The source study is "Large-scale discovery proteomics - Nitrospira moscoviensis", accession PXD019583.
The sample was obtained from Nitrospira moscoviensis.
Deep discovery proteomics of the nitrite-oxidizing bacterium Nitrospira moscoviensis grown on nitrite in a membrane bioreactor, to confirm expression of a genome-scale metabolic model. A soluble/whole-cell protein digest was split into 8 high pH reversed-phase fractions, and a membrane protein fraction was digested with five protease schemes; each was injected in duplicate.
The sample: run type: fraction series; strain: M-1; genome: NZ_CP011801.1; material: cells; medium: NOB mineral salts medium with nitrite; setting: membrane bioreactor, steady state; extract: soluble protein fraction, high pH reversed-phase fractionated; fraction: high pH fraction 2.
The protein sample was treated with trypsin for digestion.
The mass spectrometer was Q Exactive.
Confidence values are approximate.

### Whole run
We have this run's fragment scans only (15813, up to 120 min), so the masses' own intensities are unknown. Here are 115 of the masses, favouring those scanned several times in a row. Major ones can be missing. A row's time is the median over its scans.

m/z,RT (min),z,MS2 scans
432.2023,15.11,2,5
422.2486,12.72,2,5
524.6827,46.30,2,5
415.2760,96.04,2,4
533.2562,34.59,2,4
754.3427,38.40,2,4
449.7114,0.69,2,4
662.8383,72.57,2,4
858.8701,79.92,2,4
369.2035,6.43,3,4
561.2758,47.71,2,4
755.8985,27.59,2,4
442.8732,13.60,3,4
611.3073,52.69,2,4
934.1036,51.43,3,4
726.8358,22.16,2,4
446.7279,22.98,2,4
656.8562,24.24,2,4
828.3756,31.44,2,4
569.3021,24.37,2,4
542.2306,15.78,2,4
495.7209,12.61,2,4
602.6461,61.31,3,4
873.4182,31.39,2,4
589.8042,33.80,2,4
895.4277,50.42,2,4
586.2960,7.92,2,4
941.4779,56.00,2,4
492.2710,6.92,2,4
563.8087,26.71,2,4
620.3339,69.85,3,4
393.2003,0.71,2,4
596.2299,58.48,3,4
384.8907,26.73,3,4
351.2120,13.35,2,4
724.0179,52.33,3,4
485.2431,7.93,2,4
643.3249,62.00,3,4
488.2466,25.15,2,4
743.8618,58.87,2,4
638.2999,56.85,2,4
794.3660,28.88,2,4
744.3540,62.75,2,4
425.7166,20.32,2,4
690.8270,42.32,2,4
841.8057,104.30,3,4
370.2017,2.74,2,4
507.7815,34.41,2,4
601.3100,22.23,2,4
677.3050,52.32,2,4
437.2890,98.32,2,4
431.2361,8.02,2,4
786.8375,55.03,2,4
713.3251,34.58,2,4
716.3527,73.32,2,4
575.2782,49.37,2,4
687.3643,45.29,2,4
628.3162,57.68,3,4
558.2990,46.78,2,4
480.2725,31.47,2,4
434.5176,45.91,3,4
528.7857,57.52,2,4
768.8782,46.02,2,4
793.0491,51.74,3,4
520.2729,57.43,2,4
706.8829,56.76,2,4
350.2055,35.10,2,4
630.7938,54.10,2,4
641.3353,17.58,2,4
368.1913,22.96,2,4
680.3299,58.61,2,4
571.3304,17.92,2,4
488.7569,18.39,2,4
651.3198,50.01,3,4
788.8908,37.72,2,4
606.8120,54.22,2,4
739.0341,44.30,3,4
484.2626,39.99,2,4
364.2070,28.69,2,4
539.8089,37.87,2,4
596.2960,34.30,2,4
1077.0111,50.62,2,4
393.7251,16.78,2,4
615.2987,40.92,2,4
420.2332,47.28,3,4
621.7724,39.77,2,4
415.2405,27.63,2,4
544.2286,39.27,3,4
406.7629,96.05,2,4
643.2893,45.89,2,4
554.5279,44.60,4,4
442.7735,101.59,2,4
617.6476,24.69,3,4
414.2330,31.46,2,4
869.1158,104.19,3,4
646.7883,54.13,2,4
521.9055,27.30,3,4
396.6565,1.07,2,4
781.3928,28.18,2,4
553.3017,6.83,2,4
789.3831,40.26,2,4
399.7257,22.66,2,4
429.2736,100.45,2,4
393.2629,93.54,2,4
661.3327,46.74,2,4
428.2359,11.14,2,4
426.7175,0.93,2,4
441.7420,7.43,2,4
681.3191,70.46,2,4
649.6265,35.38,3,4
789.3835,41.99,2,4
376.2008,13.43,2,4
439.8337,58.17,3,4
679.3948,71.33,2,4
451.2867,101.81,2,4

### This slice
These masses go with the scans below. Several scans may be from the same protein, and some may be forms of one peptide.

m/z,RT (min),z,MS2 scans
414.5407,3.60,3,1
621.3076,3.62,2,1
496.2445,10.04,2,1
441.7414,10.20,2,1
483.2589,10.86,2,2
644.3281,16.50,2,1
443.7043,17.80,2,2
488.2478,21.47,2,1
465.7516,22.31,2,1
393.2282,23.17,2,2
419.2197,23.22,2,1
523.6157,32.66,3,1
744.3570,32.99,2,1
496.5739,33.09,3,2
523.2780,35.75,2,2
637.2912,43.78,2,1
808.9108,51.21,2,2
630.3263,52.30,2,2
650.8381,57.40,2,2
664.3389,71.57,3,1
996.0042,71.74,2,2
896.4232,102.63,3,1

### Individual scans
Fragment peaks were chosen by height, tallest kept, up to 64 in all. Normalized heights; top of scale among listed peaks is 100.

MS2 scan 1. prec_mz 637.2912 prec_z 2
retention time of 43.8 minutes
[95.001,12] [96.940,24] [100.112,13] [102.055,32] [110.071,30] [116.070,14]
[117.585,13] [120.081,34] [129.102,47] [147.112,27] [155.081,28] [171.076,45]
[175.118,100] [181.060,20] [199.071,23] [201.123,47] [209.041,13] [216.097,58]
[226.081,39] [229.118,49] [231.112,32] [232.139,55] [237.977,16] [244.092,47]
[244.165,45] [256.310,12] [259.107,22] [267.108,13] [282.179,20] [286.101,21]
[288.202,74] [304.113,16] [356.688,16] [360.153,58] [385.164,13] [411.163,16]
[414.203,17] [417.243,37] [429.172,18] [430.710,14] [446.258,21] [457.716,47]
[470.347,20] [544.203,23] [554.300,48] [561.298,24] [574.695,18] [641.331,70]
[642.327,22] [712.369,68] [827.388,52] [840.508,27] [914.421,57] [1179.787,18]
Peaks accounted for: {"E immonium": 102.055, "H immonium": 110.071, "F immonium": 120.081, "y1": 175.118, "a2": 231.112, "b2": 259.107, "int HE": 267.108, "int TSD-H2O": 286.101, "y2": 288.202, "int TSD": 304.113, "y6(2+)": 356.688, "b3": 360.153, "y7(2+)": 414.203, "y3": 417.243, "b8(2+)": 429.172, "y8(2+)": 457.716, "b5-H2O": 544.203, "y4": 554.300, "y5": 641.331, "y6": 712.369, "y7": 827.388, "y8": 914.421}
Match: [Gln->pyro-Glu]-QFTSDASHELR (confidence 99%)

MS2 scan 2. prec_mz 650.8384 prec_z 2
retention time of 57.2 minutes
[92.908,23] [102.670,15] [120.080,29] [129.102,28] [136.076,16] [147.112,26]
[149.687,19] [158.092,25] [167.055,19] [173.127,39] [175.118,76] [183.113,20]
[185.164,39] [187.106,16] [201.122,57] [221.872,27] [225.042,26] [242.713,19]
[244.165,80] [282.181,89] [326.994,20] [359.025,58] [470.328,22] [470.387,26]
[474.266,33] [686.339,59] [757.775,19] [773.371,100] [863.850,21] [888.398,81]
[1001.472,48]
Peaks accounted for: {"y1-NH3": 158.092, "a2": 173.127, "y1": 175.118, "b2-H2O": 183.113, "int SV": 187.106, "b2": 201.122, "b3-H2O": 282.181, "y4": 474.266, "y6": 686.339, "y7": 773.371, "y8": 888.398, "y9": 1001.472}
Match: LSVLDSPDEIGR (confidence 99%)

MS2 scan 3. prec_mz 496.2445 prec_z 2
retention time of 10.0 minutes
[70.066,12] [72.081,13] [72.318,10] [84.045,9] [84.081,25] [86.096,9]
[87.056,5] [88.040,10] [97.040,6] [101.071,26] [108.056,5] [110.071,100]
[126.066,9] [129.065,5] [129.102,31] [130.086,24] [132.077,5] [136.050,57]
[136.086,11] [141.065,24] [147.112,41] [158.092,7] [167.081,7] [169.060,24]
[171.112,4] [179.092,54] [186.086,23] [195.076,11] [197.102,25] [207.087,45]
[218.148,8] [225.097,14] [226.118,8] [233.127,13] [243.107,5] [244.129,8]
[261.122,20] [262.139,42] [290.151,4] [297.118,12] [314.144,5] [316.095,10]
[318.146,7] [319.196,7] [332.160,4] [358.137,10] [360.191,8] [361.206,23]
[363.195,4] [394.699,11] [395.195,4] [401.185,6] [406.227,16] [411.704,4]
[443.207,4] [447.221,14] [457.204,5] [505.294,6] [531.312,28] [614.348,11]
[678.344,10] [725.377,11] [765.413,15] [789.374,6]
Peaks accounted for: {"V immonium": 72.081, "Q-NH3 immonium": 84.045, "K-NH3 immonium": 84.081, "L/I immonium": 86.096, "N immonium": 87.056, "D immonium": 88.040, "Q immonium": 101.071, "y1-H2O": 129.102, "y1-NH3": 130.086, "y1": 147.112, "a2": 158.092, "b2-NH3": 169.060, "b2": 186.086, "y2-H2O": 244.129, "y2": 262.139, "b3-NH3": 297.118, "b3": 314.144, "int M[Oxidation]GL": 318.146, "y3": 361.206, "y7-H2O(2+)": 394.699, "y7-NH3(2+)": 395.195, "y5": 531.312, "y6-CH4SO": 614.348, "y6": 678.344, "y7-NH3": 789.374}
Match: ANQM[Oxidation]GLVDK (confidence 99%)

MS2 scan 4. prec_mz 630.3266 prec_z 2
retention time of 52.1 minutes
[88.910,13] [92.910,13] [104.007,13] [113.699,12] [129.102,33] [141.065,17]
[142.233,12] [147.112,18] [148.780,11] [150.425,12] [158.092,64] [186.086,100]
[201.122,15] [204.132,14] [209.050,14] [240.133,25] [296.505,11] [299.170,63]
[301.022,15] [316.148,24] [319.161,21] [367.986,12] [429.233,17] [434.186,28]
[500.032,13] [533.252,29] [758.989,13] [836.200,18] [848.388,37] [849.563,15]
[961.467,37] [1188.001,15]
Peaks accounted for: {"y1-H2O": 129.102, "y1": 147.112, "a2": 158.092, "b2": 186.086, "int IS": 201.122, "y2": 204.132, "b3": 299.170, "int SEV": 316.148, "y3": 319.161, "int ISEV": 429.233, "y4": 434.186, "y5": 533.252, "y8": 848.388, "y9": 961.467}
Match: NAIISEVVDDGK (confidence 99%)

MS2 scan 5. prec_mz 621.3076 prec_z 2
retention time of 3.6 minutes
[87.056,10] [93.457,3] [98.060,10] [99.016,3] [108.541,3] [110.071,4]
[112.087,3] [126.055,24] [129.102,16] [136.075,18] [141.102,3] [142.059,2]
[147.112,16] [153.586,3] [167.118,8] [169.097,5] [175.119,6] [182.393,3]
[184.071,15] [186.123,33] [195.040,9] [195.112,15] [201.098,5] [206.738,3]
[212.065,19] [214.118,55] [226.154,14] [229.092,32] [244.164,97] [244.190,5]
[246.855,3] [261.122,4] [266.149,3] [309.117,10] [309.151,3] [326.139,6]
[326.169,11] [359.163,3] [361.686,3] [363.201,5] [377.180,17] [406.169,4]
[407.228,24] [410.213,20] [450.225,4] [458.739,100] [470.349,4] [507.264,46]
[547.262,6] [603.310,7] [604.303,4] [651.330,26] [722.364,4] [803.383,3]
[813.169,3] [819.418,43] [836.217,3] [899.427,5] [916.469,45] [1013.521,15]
Peaks accounted for: {"a1": 87.056, "H immonium": 110.071, "R-NH3 immonium": 112.087, "int PA-CO": 141.102, "int PP-CO": 167.118, "int PA": 169.097, "y1": 175.119, "int PP": 195.112, "a2": 201.098, "b2-NH3": 212.065, "b2": 229.092, "int PPA": 266.149, "b3-NH3": 309.117, "y5(2+)": 326.169, "y6(2+)": 361.686, "int PPPA": 363.201, "b4-NH3": 406.169, "y7(2+)": 410.213, "y8-NH3(2+)": 450.225, "y8(2+)": 458.739, "y9(2+)": 507.264, "y5": 651.330, "y6": 722.364, "y7": 819.418, "y8": 916.469, "y9": 1013.521}
Match: NNPPPAPHNQR (confidence 99%)

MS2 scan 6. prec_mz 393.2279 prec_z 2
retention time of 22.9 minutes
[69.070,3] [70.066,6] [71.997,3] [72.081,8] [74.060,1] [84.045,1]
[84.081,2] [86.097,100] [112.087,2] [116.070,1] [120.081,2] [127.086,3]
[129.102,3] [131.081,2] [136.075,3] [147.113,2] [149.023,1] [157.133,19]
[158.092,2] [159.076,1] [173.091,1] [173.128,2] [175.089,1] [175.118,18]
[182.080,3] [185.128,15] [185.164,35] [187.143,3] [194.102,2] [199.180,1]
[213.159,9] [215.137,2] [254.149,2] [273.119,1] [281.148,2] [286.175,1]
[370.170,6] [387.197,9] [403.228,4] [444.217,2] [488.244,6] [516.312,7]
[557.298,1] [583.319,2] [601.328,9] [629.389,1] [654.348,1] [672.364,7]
Peaks accounted for: {"P immonium": 70.066, "T immonium": 74.060, "L/I immonium": 86.097, "R-NH3 immonium": 112.087, "a2": 157.133, "y1-NH3": 158.092, "y1": 175.118, "b2": 185.128, "int LT-CO": 187.143, "int LT": 215.137, "y2-NH3": 273.119, "int ALT": 286.175, "y3-NH3": 370.170, "y3": 387.197, "y4": 488.244, "y5-H2O": 583.319, "y5": 601.328, "y6-H2O": 654.348, "y6": 672.364}
Match: IALTPDR (confidence 99%)

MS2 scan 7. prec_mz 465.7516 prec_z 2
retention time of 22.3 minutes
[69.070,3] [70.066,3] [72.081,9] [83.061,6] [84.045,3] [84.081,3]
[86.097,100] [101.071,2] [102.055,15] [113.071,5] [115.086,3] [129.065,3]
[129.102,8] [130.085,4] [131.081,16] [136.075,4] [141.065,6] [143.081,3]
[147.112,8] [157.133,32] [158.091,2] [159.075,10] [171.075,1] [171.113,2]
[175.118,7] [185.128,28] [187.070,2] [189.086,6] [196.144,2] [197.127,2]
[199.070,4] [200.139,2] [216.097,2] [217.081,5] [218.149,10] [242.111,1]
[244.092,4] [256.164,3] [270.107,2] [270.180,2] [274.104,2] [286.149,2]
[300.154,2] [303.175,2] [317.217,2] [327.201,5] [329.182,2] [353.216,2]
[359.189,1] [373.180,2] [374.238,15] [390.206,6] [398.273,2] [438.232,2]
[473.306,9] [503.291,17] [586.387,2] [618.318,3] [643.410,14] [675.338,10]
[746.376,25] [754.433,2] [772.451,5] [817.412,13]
Peaks accounted for: {"Q-NH3 immonium": 84.045, "L/I immonium": 86.097, "Q immonium": 101.071, "int AA-CO": 115.086, "int AG": 129.065, "int AA": 143.081, "a2": 157.133, "y1-NH3": 158.091, "y1": 175.118, "b2": 185.128, "int SQ": 216.097, "int AGD": 244.092, "b3": 256.164, "y2-NH3": 286.149, "y2": 303.175, "int LSQ": 329.182, "y3-NH3": 373.180, "y3": 390.206, "y4": 503.291, "y5": 618.318, "y6": 675.338, "y7": 746.376, "y8": 817.412}
Match: IAAGDLSQR (confidence 99%)
Probably co-isolated: ASEGLVGVAK/2 at m/z 465.76, with y1 147.112, b2 159.075, y2 218.149, y3 317.217, y4 374.238, y5 473.306, y6 586.387, y7 643.410, y8 772.451

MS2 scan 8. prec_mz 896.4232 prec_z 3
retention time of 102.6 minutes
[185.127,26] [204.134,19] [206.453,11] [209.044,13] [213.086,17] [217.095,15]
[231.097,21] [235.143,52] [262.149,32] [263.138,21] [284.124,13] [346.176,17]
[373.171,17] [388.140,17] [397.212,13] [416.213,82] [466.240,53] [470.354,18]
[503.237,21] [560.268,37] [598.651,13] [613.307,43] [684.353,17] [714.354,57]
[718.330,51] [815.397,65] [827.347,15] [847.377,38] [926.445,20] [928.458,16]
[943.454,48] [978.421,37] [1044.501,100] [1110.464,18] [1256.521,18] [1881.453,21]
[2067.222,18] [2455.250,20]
Peaks accounted for: {"b2": 185.127, "int TE-H2O": 213.086, "int TE": 231.097, "y2": 262.149, "int ATEA": 373.171, "b4-H2O": 397.212, "y4": 466.240, "y5": 613.307, "y6": 714.354, "y7": 815.397, "y8-NH3": 926.445, "y8": 943.454, "y9": 1044.501}
Match: IATEAEFFSFGTNDLTQTTFGFSR (confidence 90%)

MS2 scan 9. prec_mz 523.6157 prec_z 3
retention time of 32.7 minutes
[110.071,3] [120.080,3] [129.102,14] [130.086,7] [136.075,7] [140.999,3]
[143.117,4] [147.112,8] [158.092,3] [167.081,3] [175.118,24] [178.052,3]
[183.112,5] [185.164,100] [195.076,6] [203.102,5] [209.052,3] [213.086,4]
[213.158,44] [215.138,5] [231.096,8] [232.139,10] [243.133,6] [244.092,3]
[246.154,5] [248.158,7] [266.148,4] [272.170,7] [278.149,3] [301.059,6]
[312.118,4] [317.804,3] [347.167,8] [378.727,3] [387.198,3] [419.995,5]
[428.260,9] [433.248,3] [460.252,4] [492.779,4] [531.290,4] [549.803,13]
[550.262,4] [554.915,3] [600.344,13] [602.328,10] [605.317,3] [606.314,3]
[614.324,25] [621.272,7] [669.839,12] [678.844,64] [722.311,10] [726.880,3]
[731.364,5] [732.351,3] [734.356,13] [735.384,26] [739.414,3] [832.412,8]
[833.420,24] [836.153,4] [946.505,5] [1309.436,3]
Peaks accounted for: {"y1-NH3": 158.092, "y1": 175.118, "a2": 185.164, "b2": 213.158, "int LE-CO": 215.138, "int LE": 243.133, "int EN": 244.092, "y7(2+)": 378.727, "y8(2+)": 428.260, "y9(2+)": 492.779, "y10(2+)": 549.803, "y6": 600.344, "y11-H2O(2+)": 605.317, "y11(2+)": 614.324, "y12-H2O(2+)": 669.839, "y12(2+)": 678.844, "y13-NH3(2+)": 726.880, "y13(2+)": 735.384, "y7-NH3": 739.414}
Match: VLEENEVRPIGGTR (confidence 99%)

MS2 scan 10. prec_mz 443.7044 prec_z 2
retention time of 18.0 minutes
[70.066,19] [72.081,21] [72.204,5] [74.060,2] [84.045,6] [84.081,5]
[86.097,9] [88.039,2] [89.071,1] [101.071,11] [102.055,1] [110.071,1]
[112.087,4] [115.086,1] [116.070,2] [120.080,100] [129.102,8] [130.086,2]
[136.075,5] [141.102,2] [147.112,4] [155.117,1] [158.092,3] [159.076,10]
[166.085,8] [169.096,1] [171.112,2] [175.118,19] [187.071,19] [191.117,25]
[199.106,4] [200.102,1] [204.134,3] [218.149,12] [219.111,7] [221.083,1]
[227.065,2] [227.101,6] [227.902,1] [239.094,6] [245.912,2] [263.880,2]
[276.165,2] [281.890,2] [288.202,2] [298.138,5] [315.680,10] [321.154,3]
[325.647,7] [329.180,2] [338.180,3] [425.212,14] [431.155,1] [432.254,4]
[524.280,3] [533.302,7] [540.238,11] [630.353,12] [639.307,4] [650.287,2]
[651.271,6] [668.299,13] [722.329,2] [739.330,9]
Peaks accounted for: {"Q-NH3 immonium": 84.045, "D immonium": 88.039, "Q immonium": 101.071, "R-NH3 immonium": 112.087, "F immonium": 120.080, "Y immonium": 136.075, "y1-NH3": 158.092, "y1": 175.118, "a2": 191.117, "int AQ": 200.102, "b2": 219.111, "y2-NH3": 321.154, "y5-H2O(2+)": 325.647, "y2": 338.180, "y3": 425.212, "y4": 540.238, "y5-H2O": 650.287, "y5-NH3": 651.271, "y5": 668.299, "y6": 739.330}
Match: FAQDSYR (confidence 99%)

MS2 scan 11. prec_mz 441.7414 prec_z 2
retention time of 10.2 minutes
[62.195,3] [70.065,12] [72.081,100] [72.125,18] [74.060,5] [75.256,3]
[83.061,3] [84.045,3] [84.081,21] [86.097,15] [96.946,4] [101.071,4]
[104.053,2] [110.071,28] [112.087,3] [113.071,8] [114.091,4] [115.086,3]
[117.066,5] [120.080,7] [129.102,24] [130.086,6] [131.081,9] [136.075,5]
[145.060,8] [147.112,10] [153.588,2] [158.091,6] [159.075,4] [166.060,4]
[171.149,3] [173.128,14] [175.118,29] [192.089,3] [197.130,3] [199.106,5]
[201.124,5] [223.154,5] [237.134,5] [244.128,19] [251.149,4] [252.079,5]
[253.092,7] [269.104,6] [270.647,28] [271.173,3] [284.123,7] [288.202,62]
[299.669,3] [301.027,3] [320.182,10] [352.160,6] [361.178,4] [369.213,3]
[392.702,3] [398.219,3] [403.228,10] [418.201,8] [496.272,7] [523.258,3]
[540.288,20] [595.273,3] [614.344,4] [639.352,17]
Peaks accounted for: {"V immonium": 72.081, "L/I immonium": 86.097, "H immonium": 110.071, "R-NH3 immonium": 112.087, "a2": 117.066, "b2": 145.060, "y1-NH3": 158.091, "y1": 175.118, "int VH": 237.134, "b3": 244.128, "int HD": 253.092, "y4(2+)": 270.647, "y2-NH3": 271.173, "y2": 288.202, "y5(2+)": 320.182, "int VHD": 352.160, "y3": 403.228, "y4-NH3": 523.258, "y4": 540.288, "y5": 639.352}
Match: SGVVHDIR (confidence 99%)

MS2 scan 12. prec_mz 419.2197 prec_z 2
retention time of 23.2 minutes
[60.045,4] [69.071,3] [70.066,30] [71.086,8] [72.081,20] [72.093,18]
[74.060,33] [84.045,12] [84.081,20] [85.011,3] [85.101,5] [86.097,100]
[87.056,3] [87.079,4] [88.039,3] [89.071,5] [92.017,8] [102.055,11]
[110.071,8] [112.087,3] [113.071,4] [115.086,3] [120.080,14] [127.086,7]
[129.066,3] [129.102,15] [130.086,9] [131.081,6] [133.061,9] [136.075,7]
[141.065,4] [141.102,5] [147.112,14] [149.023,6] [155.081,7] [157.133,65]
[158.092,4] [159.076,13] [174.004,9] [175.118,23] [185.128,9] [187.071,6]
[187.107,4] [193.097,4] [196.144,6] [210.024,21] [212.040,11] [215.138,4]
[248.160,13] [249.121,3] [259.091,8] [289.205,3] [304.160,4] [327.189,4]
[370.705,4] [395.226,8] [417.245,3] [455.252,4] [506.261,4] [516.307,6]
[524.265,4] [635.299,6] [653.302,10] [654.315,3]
Peaks accounted for: {"T immonium": 74.060, "E-H2O immonium": 84.045, "K-NH3 immonium": 84.081, "L/I immonium": 86.097, "E immonium": 102.055, "F immonium": 120.080, "y1-H2O": 129.102, "y1-NH3": 130.086, "y1": 147.112, "a2": 157.133, "b2": 185.128, "y2": 248.160, "y3": 395.226, "y4-H2O": 506.261, "y4": 524.265, "y5-H2O": 635.299, "y5": 653.302}
Match: AIEEFTK (confidence 99%)

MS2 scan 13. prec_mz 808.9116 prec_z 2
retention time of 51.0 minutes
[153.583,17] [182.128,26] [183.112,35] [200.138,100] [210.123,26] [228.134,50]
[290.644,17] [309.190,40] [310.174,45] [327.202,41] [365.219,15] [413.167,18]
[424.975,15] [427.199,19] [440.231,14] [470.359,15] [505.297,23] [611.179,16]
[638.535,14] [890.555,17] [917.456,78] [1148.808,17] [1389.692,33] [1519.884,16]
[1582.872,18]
Peaks accounted for: {"a2": 200.138, "b2-H2O": 210.123, "b2": 228.134, "b3-H2O": 309.190, "b3-NH3": 310.174, "b3": 327.202, "int EPDA": 413.167, "b4-H2O": 440.231, "y5": 505.297, "y9": 917.456, "y13": 1389.692}
Match: QVVMLEPDAESTAVK (confidence 90%)

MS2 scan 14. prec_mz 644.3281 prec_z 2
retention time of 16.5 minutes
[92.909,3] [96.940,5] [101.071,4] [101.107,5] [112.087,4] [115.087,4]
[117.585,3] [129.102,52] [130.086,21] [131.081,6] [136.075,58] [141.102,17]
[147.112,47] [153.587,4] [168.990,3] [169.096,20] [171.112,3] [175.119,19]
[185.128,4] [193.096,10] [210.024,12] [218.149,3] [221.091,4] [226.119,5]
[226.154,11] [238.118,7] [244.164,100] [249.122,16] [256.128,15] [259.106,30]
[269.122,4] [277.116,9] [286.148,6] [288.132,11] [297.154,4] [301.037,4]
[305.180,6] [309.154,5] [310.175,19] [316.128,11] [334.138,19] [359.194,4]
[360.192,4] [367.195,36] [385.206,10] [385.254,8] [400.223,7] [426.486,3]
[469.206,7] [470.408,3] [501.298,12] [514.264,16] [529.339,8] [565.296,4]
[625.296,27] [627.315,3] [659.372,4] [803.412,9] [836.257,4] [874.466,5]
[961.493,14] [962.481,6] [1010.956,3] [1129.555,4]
Peaks accounted for: {"K immonium": 101.107, "y1-H2O": 129.102, "y1-NH3": 130.086, "a2": 131.081, "y1": 147.112, "y2": 218.149, "b3-H2O": 238.118, "b3": 256.128, "y3": 305.180, "b4-H2O": 309.154, "y5": 501.298, "y13(2+)": 565.296, "y7": 659.372, "y9": 803.412, "y10": 874.466, "y11": 961.493}
Match: SAPASAGSASPVSAK (confidence 99%)

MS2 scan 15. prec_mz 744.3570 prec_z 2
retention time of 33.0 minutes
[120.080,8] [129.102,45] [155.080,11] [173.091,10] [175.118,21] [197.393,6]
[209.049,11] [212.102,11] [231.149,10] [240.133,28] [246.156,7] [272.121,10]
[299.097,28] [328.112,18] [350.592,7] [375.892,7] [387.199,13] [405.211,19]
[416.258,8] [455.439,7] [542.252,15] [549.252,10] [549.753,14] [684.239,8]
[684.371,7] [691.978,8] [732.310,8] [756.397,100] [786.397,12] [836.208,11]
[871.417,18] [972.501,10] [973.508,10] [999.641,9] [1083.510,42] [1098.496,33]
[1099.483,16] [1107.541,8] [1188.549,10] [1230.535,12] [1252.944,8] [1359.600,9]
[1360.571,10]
Peaks accounted for: {"F immonium": 120.080, "y1": 175.118, "int PN": 212.102, "b2-H2O": 240.133, "int PDD": 328.112, "b3-H2O": 387.199, "b3": 405.211, "y3": 416.258, "y9(2+)": 542.252, "b6": 732.310, "y6": 756.397, "y7": 871.417, "y9": 1083.510, "y11": 1359.600}
Match: KEFPDDPNEQLR (confidence 99%)

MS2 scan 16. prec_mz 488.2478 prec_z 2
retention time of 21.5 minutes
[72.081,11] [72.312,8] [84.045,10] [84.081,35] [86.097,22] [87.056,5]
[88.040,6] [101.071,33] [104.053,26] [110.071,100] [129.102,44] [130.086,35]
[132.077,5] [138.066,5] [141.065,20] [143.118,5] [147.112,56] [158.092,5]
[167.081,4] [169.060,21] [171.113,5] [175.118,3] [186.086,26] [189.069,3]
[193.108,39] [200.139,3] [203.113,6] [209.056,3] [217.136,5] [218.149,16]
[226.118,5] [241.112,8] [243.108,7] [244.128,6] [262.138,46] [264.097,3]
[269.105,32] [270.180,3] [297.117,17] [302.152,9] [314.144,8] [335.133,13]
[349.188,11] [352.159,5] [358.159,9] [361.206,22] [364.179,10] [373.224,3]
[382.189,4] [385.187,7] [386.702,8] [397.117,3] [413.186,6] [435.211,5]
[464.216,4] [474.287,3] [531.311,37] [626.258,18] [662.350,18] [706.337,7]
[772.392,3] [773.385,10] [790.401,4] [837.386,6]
Relative to scan 3, the neutral mass is about 15.99 Da lighter. Shared peaks include that scan's b2, b3, y1, y2, y3 and y5. Shifted by that mass: scan 3's y6 to 662.350.
Peaks accounted for: {"V immonium": 72.081, "Q-NH3 immonium": 84.045, "K-NH3 immonium": 84.081, "L/I immonium": 86.097, "N immonium": 87.056, "D immonium": 88.040, "Q immonium": 101.071, "M immonium": 104.053, "y1-H2O": 129.102, "y1-NH3": 130.086, "int GL-CO": 143.118, "y1": 147.112, "a2": 158.092, "b2-NH3": 169.060, "int GL": 171.113, "b2": 186.086, "int MG": 189.069, "int NQ": 243.108, "y2-H2O": 244.128, "y2": 262.138, "int GLV": 270.180, "b3-NH3": 297.117, "int MGL": 302.152, "b3": 314.144, "y3": 361.206, "y7-H2O(2+)": 386.702, "y4": 474.287, "y5": 531.311, "y6": 662.350, "y7-H2O": 772.392, "y7-NH3": 773.385, "y7": 790.401}
Match: ANQMGLVDK (confidence 99%)
Probably co-isolated: HMLEDMAK/2 at m/z 487.72, with y2 218.149, b2 269.105, y3 349.188, b3 382.189, y4 464.216, b5 626.258, y6 706.337, y7 837.386

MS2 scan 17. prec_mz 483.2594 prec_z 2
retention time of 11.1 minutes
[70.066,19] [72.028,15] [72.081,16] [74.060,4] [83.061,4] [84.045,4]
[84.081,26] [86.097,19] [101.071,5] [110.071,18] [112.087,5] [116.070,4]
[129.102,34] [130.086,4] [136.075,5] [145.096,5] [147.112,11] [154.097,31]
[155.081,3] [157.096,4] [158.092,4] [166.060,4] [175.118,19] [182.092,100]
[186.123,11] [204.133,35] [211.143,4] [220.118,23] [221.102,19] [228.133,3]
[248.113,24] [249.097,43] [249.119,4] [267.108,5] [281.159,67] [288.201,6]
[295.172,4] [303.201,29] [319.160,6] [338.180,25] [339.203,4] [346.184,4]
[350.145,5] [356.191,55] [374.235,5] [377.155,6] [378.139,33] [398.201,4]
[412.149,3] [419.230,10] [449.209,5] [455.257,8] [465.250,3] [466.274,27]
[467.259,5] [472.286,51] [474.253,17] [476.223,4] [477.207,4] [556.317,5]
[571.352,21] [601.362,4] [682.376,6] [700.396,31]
Peaks accounted for: {"P immonium": 70.066, "V immonium": 72.081, "E-H2O immonium": 84.045, "L/I immonium": 86.097, "a1": 101.071, "H immonium": 110.071, "R-NH3 immonium": 112.087, "y1-NH3": 158.092, "y1": 175.118, "y4-NH3(2+)": 228.133, "b2-H2O": 248.113, "b2-NH3": 249.097, "b3-H2O": 377.155, "b3-NH3": 378.139, "y7(2+)": 419.230, "y4-NH3": 455.257, "y4": 472.286, "precursor-H2O(2+)": 474.253, "b4-H2O": 476.223, "b4-NH3": 477.207, "y5": 571.352, "y6": 700.396}
Match: QHEVPLSR (confidence 99%)

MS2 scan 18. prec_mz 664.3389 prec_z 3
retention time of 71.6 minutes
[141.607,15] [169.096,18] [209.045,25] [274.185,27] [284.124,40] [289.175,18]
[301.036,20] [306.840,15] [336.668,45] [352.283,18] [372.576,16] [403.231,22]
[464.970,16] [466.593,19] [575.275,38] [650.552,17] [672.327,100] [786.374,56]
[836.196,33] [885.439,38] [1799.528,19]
Peaks accounted for: {"int PA": 169.096, "y2": 274.185, "int EGP": 284.124, "y6(2+)": 336.668, "y3": 403.231, "y5": 575.275, "y6": 672.327, "y7": 786.374, "y8": 885.439}
Match: IAEGPEPADLIVNPGDEVR (confidence 90%)

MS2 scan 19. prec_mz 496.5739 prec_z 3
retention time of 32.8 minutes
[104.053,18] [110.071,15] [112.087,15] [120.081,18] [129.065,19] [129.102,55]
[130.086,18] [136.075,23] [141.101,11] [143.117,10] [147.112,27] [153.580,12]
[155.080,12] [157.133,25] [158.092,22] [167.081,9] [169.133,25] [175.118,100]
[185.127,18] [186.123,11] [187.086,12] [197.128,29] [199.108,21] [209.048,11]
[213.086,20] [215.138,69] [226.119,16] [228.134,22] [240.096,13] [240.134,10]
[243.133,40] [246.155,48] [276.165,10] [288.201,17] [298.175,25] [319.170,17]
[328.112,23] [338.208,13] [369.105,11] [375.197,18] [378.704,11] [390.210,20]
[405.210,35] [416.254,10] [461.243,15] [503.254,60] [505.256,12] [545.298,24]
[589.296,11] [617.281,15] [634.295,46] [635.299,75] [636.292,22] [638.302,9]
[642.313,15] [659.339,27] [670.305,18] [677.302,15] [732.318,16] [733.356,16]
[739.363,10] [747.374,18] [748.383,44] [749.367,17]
Same neutral mass as scan 15, at another charge and at about the same time. Shared peaks include scan 15's b3, b6, y1 and y3.
Peaks accounted for: {"R-NH3 immonium": 112.087, "F immonium": 120.081, "y1-NH3": 158.092, "y1": 175.118, "b2-H2O": 240.134, "y2": 288.201, "int PDD": 328.112, "y6(2+)": 378.704, "b3": 405.210, "y3": 416.254, "y4": 545.298, "a5": 589.296, "b5": 617.281, "y5-NH3": 642.313, "y5": 659.339, "b6": 732.318, "y6-NH3": 739.363}
Match: KEFPDDPNEQLR (confidence 99%)

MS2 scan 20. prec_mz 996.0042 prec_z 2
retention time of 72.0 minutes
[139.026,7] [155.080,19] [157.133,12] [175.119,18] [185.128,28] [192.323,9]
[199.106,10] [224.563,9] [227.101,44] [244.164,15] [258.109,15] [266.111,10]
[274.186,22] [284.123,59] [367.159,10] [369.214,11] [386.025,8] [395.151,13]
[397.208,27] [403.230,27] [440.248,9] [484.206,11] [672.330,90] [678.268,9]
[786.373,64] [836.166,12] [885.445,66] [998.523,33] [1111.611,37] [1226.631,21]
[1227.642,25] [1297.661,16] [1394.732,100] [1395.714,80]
Same neutral mass as scan 18, in a different charge state and at about the same time. Shared peaks include scan 18's y2, y3, y6, y7 and y8.
Peaks accounted for: {"int GP": 155.080, "a2": 157.133, "y1": 175.119, "b2": 185.128, "int PE-CO": 199.106, "int PE": 227.101, "int AEG": 258.109, "int EGP-H2O": 266.111, "y2": 274.186, "int EGP": 284.123, "int PADL": 397.208, "y3": 403.230, "y6": 672.330, "y7": 786.373, "y8": 885.445, "y9": 998.523, "y10": 1111.611, "y11": 1226.631, "y11 iso1": 1227.642, "y12": 1297.661, "y13": 1394.732}
Match: IAEGPEPADLIVNPGDEVR (confidence 99%)

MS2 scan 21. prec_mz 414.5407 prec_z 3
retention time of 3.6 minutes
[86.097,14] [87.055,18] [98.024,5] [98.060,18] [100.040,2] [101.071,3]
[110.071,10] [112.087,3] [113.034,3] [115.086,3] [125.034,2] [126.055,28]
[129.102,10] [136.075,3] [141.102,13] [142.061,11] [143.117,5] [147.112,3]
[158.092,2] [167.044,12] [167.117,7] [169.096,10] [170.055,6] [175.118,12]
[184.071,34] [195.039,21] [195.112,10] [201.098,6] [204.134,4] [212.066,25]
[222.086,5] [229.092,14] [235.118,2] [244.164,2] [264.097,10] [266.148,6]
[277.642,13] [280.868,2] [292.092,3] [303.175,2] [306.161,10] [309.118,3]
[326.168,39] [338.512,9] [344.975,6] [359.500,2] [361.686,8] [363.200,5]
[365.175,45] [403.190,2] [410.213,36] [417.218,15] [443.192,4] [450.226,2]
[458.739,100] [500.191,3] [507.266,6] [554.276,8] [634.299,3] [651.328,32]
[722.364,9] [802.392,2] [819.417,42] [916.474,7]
Same neutral mass as scan 5, in a different charge state and at about the same time. Recurring here: that scan's y5(2+), y6, y6(2+), y7, y7(2+), y8, y8(2+) and y9(2+).
Peaks accounted for: {"a1": 87.055, "Q immonium": 101.071, "H immonium": 110.071, "R-NH3 immonium": 112.087, "int PA-CO": 141.102, "y1-NH3": 158.092, "int PP-CO": 167.117, "int PA": 169.096, "y1": 175.118, "int PP": 195.112, "a2": 201.098, "b2-NH3": 212.066, "b2": 229.092, "int PH": 235.118, "int PPA": 266.148, "y4(2+)": 277.642, "y2": 303.175, "y8(3+)": 306.161, "b3-NH3": 309.118, "y5(2+)": 326.168, "y9(3+)": 338.512, "y6(2+)": 361.686, "int PPPA": 363.200, "y7(2+)": 410.213, "y3": 417.218, "y8-NH3(2+)": 450.226, "y8(2+)": 458.739, "y9(2+)": 507.266, "y4": 554.276, "y5-NH3": 634.299, "y5": 651.328, "y6": 722.364, "y7-NH3": 802.392, "y7": 819.417, "y8": 916.474}
Match: NNPPPAPHNQR (confidence 99%)

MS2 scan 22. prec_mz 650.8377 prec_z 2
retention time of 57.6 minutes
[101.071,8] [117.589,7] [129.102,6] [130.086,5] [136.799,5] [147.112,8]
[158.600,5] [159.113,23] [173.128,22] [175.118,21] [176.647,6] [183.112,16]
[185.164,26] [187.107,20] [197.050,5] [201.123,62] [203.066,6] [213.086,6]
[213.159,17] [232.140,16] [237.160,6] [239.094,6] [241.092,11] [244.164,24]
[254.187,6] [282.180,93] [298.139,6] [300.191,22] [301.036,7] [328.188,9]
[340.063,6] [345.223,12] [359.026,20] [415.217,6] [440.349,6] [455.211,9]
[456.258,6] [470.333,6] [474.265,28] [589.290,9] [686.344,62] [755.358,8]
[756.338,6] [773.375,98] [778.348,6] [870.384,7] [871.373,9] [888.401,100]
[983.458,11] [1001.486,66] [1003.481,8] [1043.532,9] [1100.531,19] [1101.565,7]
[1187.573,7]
The same precursor as scan 2 and at about the same time. Shared peaks include that scan's b2, y1, y4, y6, y7, y8 and y9.
Peaks accounted for: {"int SV-CO": 159.113, "a2": 173.128, "y1": 175.118, "b2-H2O": 183.112, "int VL-CO": 185.164, "int SV": 187.107, "b2": 201.123, "int DS": 203.066, "int PD": 213.086, "int VL": 213.159, "y2": 232.140, "b3-H2O": 282.180, "b3": 300.191, "int VLD": 328.188, "y3": 345.223, "int SVLD": 415.217, "int PDEI": 455.211, "y4-H2O": 456.258, "y4": 474.265, "y5": 589.290, "y6": 686.344, "y7-H2O": 755.358, "y7": 773.375, "y8-H2O": 870.384, "y8-NH3": 871.373, "y8": 888.401, "y9": 1001.486}
Match: LSVLDSPDEIGR (confidence 99%)

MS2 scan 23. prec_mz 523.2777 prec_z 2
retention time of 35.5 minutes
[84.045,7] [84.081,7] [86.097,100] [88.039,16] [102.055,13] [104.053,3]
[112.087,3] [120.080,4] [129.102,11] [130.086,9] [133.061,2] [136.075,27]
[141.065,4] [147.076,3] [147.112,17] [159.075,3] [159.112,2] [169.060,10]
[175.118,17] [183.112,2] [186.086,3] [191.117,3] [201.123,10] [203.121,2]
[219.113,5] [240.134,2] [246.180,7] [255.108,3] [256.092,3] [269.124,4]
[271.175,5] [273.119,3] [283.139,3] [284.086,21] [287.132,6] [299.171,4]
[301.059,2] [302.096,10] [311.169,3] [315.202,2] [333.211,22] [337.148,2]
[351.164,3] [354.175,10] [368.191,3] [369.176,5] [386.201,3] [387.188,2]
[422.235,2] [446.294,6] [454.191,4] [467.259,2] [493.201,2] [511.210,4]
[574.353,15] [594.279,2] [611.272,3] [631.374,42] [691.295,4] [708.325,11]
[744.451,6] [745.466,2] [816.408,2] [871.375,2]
Peaks accounted for: {"E-H2O immonium": 84.045, "K-NH3 immonium": 84.081, "L/I immonium": 86.097, "D immonium": 88.039, "a1": 102.055, "y1-H2O": 129.102, "y1-NH3": 130.086, "y1": 147.112, "a2": 159.075, "b2-H2O": 169.060, "int IS-H2O": 183.112, "int GGA": 186.086, "int IS": 201.123, "y2": 246.180, "b3-H2O": 284.086, "int LGGA": 299.171, "b3": 302.096, "y3-H2O": 315.202, "y3": 333.211, "y4": 446.294, "b5-H2O": 454.191, "b6-H2O": 511.210, "y6": 574.353, "y7": 631.374, "y8": 744.451}
Match: EGDLGGAISVK (confidence 99%)

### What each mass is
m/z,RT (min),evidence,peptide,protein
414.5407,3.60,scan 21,NNPPPAPHNQR,HIRAN domain family (A0A0K2GAB7)
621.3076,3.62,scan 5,NNPPPAPHNQR,HIRAN domain family (A0A0K2GAB7)
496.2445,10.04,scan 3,ANQM[Oxidation]GLVDK,nusG
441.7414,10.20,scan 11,SGVVHDIR,EfeO-type cupredoxin-like domain-containing protein (A0A0K2GH47)
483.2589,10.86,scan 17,QHEVPLSR,cztS
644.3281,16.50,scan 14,SAPASAGSASPVSAK,TonB C-terminal domain-containing protein (A0A0K2GJ92)
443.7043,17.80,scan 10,FAQDSYR,ppdK
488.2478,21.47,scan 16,ANQMGLVDK,nusG
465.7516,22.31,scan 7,IAAGDLSQR,cztS
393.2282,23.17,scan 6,IALTPDR,ppdK
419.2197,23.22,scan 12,AIEEFTK,Sigma54 dependent transcriptional regulator (A0A0K2GHV0)
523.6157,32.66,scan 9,VLEENEVRPIGGTR,Sigma54 dependent transcriptional regulator (A0A0K2GHV0)
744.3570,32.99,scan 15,KEFPDDPNEQLR,ppdK
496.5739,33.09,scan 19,KEFPDDPNEQLR,ppdK
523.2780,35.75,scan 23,EGDLGGAISVK,Tll0287-like domain-containing protein (A0A0K2GA34)
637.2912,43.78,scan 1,[Gln->pyro-Glu]-QFTSDASHELR,cztS
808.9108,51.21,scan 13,QVVMLEPDAESTAVK,TonB C-terminal domain-containing protein (A0A0K2GJ92)
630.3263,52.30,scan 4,NAIISEVVDDGK,Tll0287-like domain-containing protein (A0A0K2GA34)
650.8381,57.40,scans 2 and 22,LSVLDSPDEIGR,cztS
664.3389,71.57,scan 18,IAEGPEPADLIVNPGDEVR,EfeO-type cupredoxin-like domain-containing protein (A0A0K2GH47)
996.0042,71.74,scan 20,IAEGPEPADLIVNPGDEVR,EfeO-type cupredoxin-like domain-containing protein (A0A0K2GH47)
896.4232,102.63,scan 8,IATEAEFFSFGTNDLTQTTFGFSR,ppdK

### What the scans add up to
- Scans 1, 2, 7, 17 and 22: 4 peptides of histidine kinase (cztS, A0A0K2G7R8). These scans cover residues 99-106, 203-223 and 244-254 of its 467 residues.
- Scans 4 and 23: 2 peptides of Tll0287-like domain-containing protein (NITMOv2_1386, A0A0K2GA34). These scans cover residues 187-198 and 235-245 of its 249 residues.
- Scans 6, 8, 10, 15 and 19: 4 peptides of Pyruvate, phosphate dikinase (ppdK, A0A0K2GF53). These scans cover residues 133-139, 198-209, 411-417 and 781-804 of its 935 residues.
- Scans 9 and 12: 2 peptides of Sigma54 dependent transcriptional regulator (NITMOv2_4035, A0A0K2GHV0). These scans cover residues 281-294 and 438-444 of its 488 residues.
- Scans 11, 18 and 20: 2 peptides of EfeO-type cupredoxin-like domain-containing protein (NITMOv2_3898, A0A0K2GH47). These scans cover residues 33-59 of its 143 residues.
- Scans 13 and 14: 2 peptides of TonB C-terminal domain-containing protein (NITMOv2_4545, A0A0K2GJ92). These scans cover residues 36-50 and 100-114 of its 337 residues.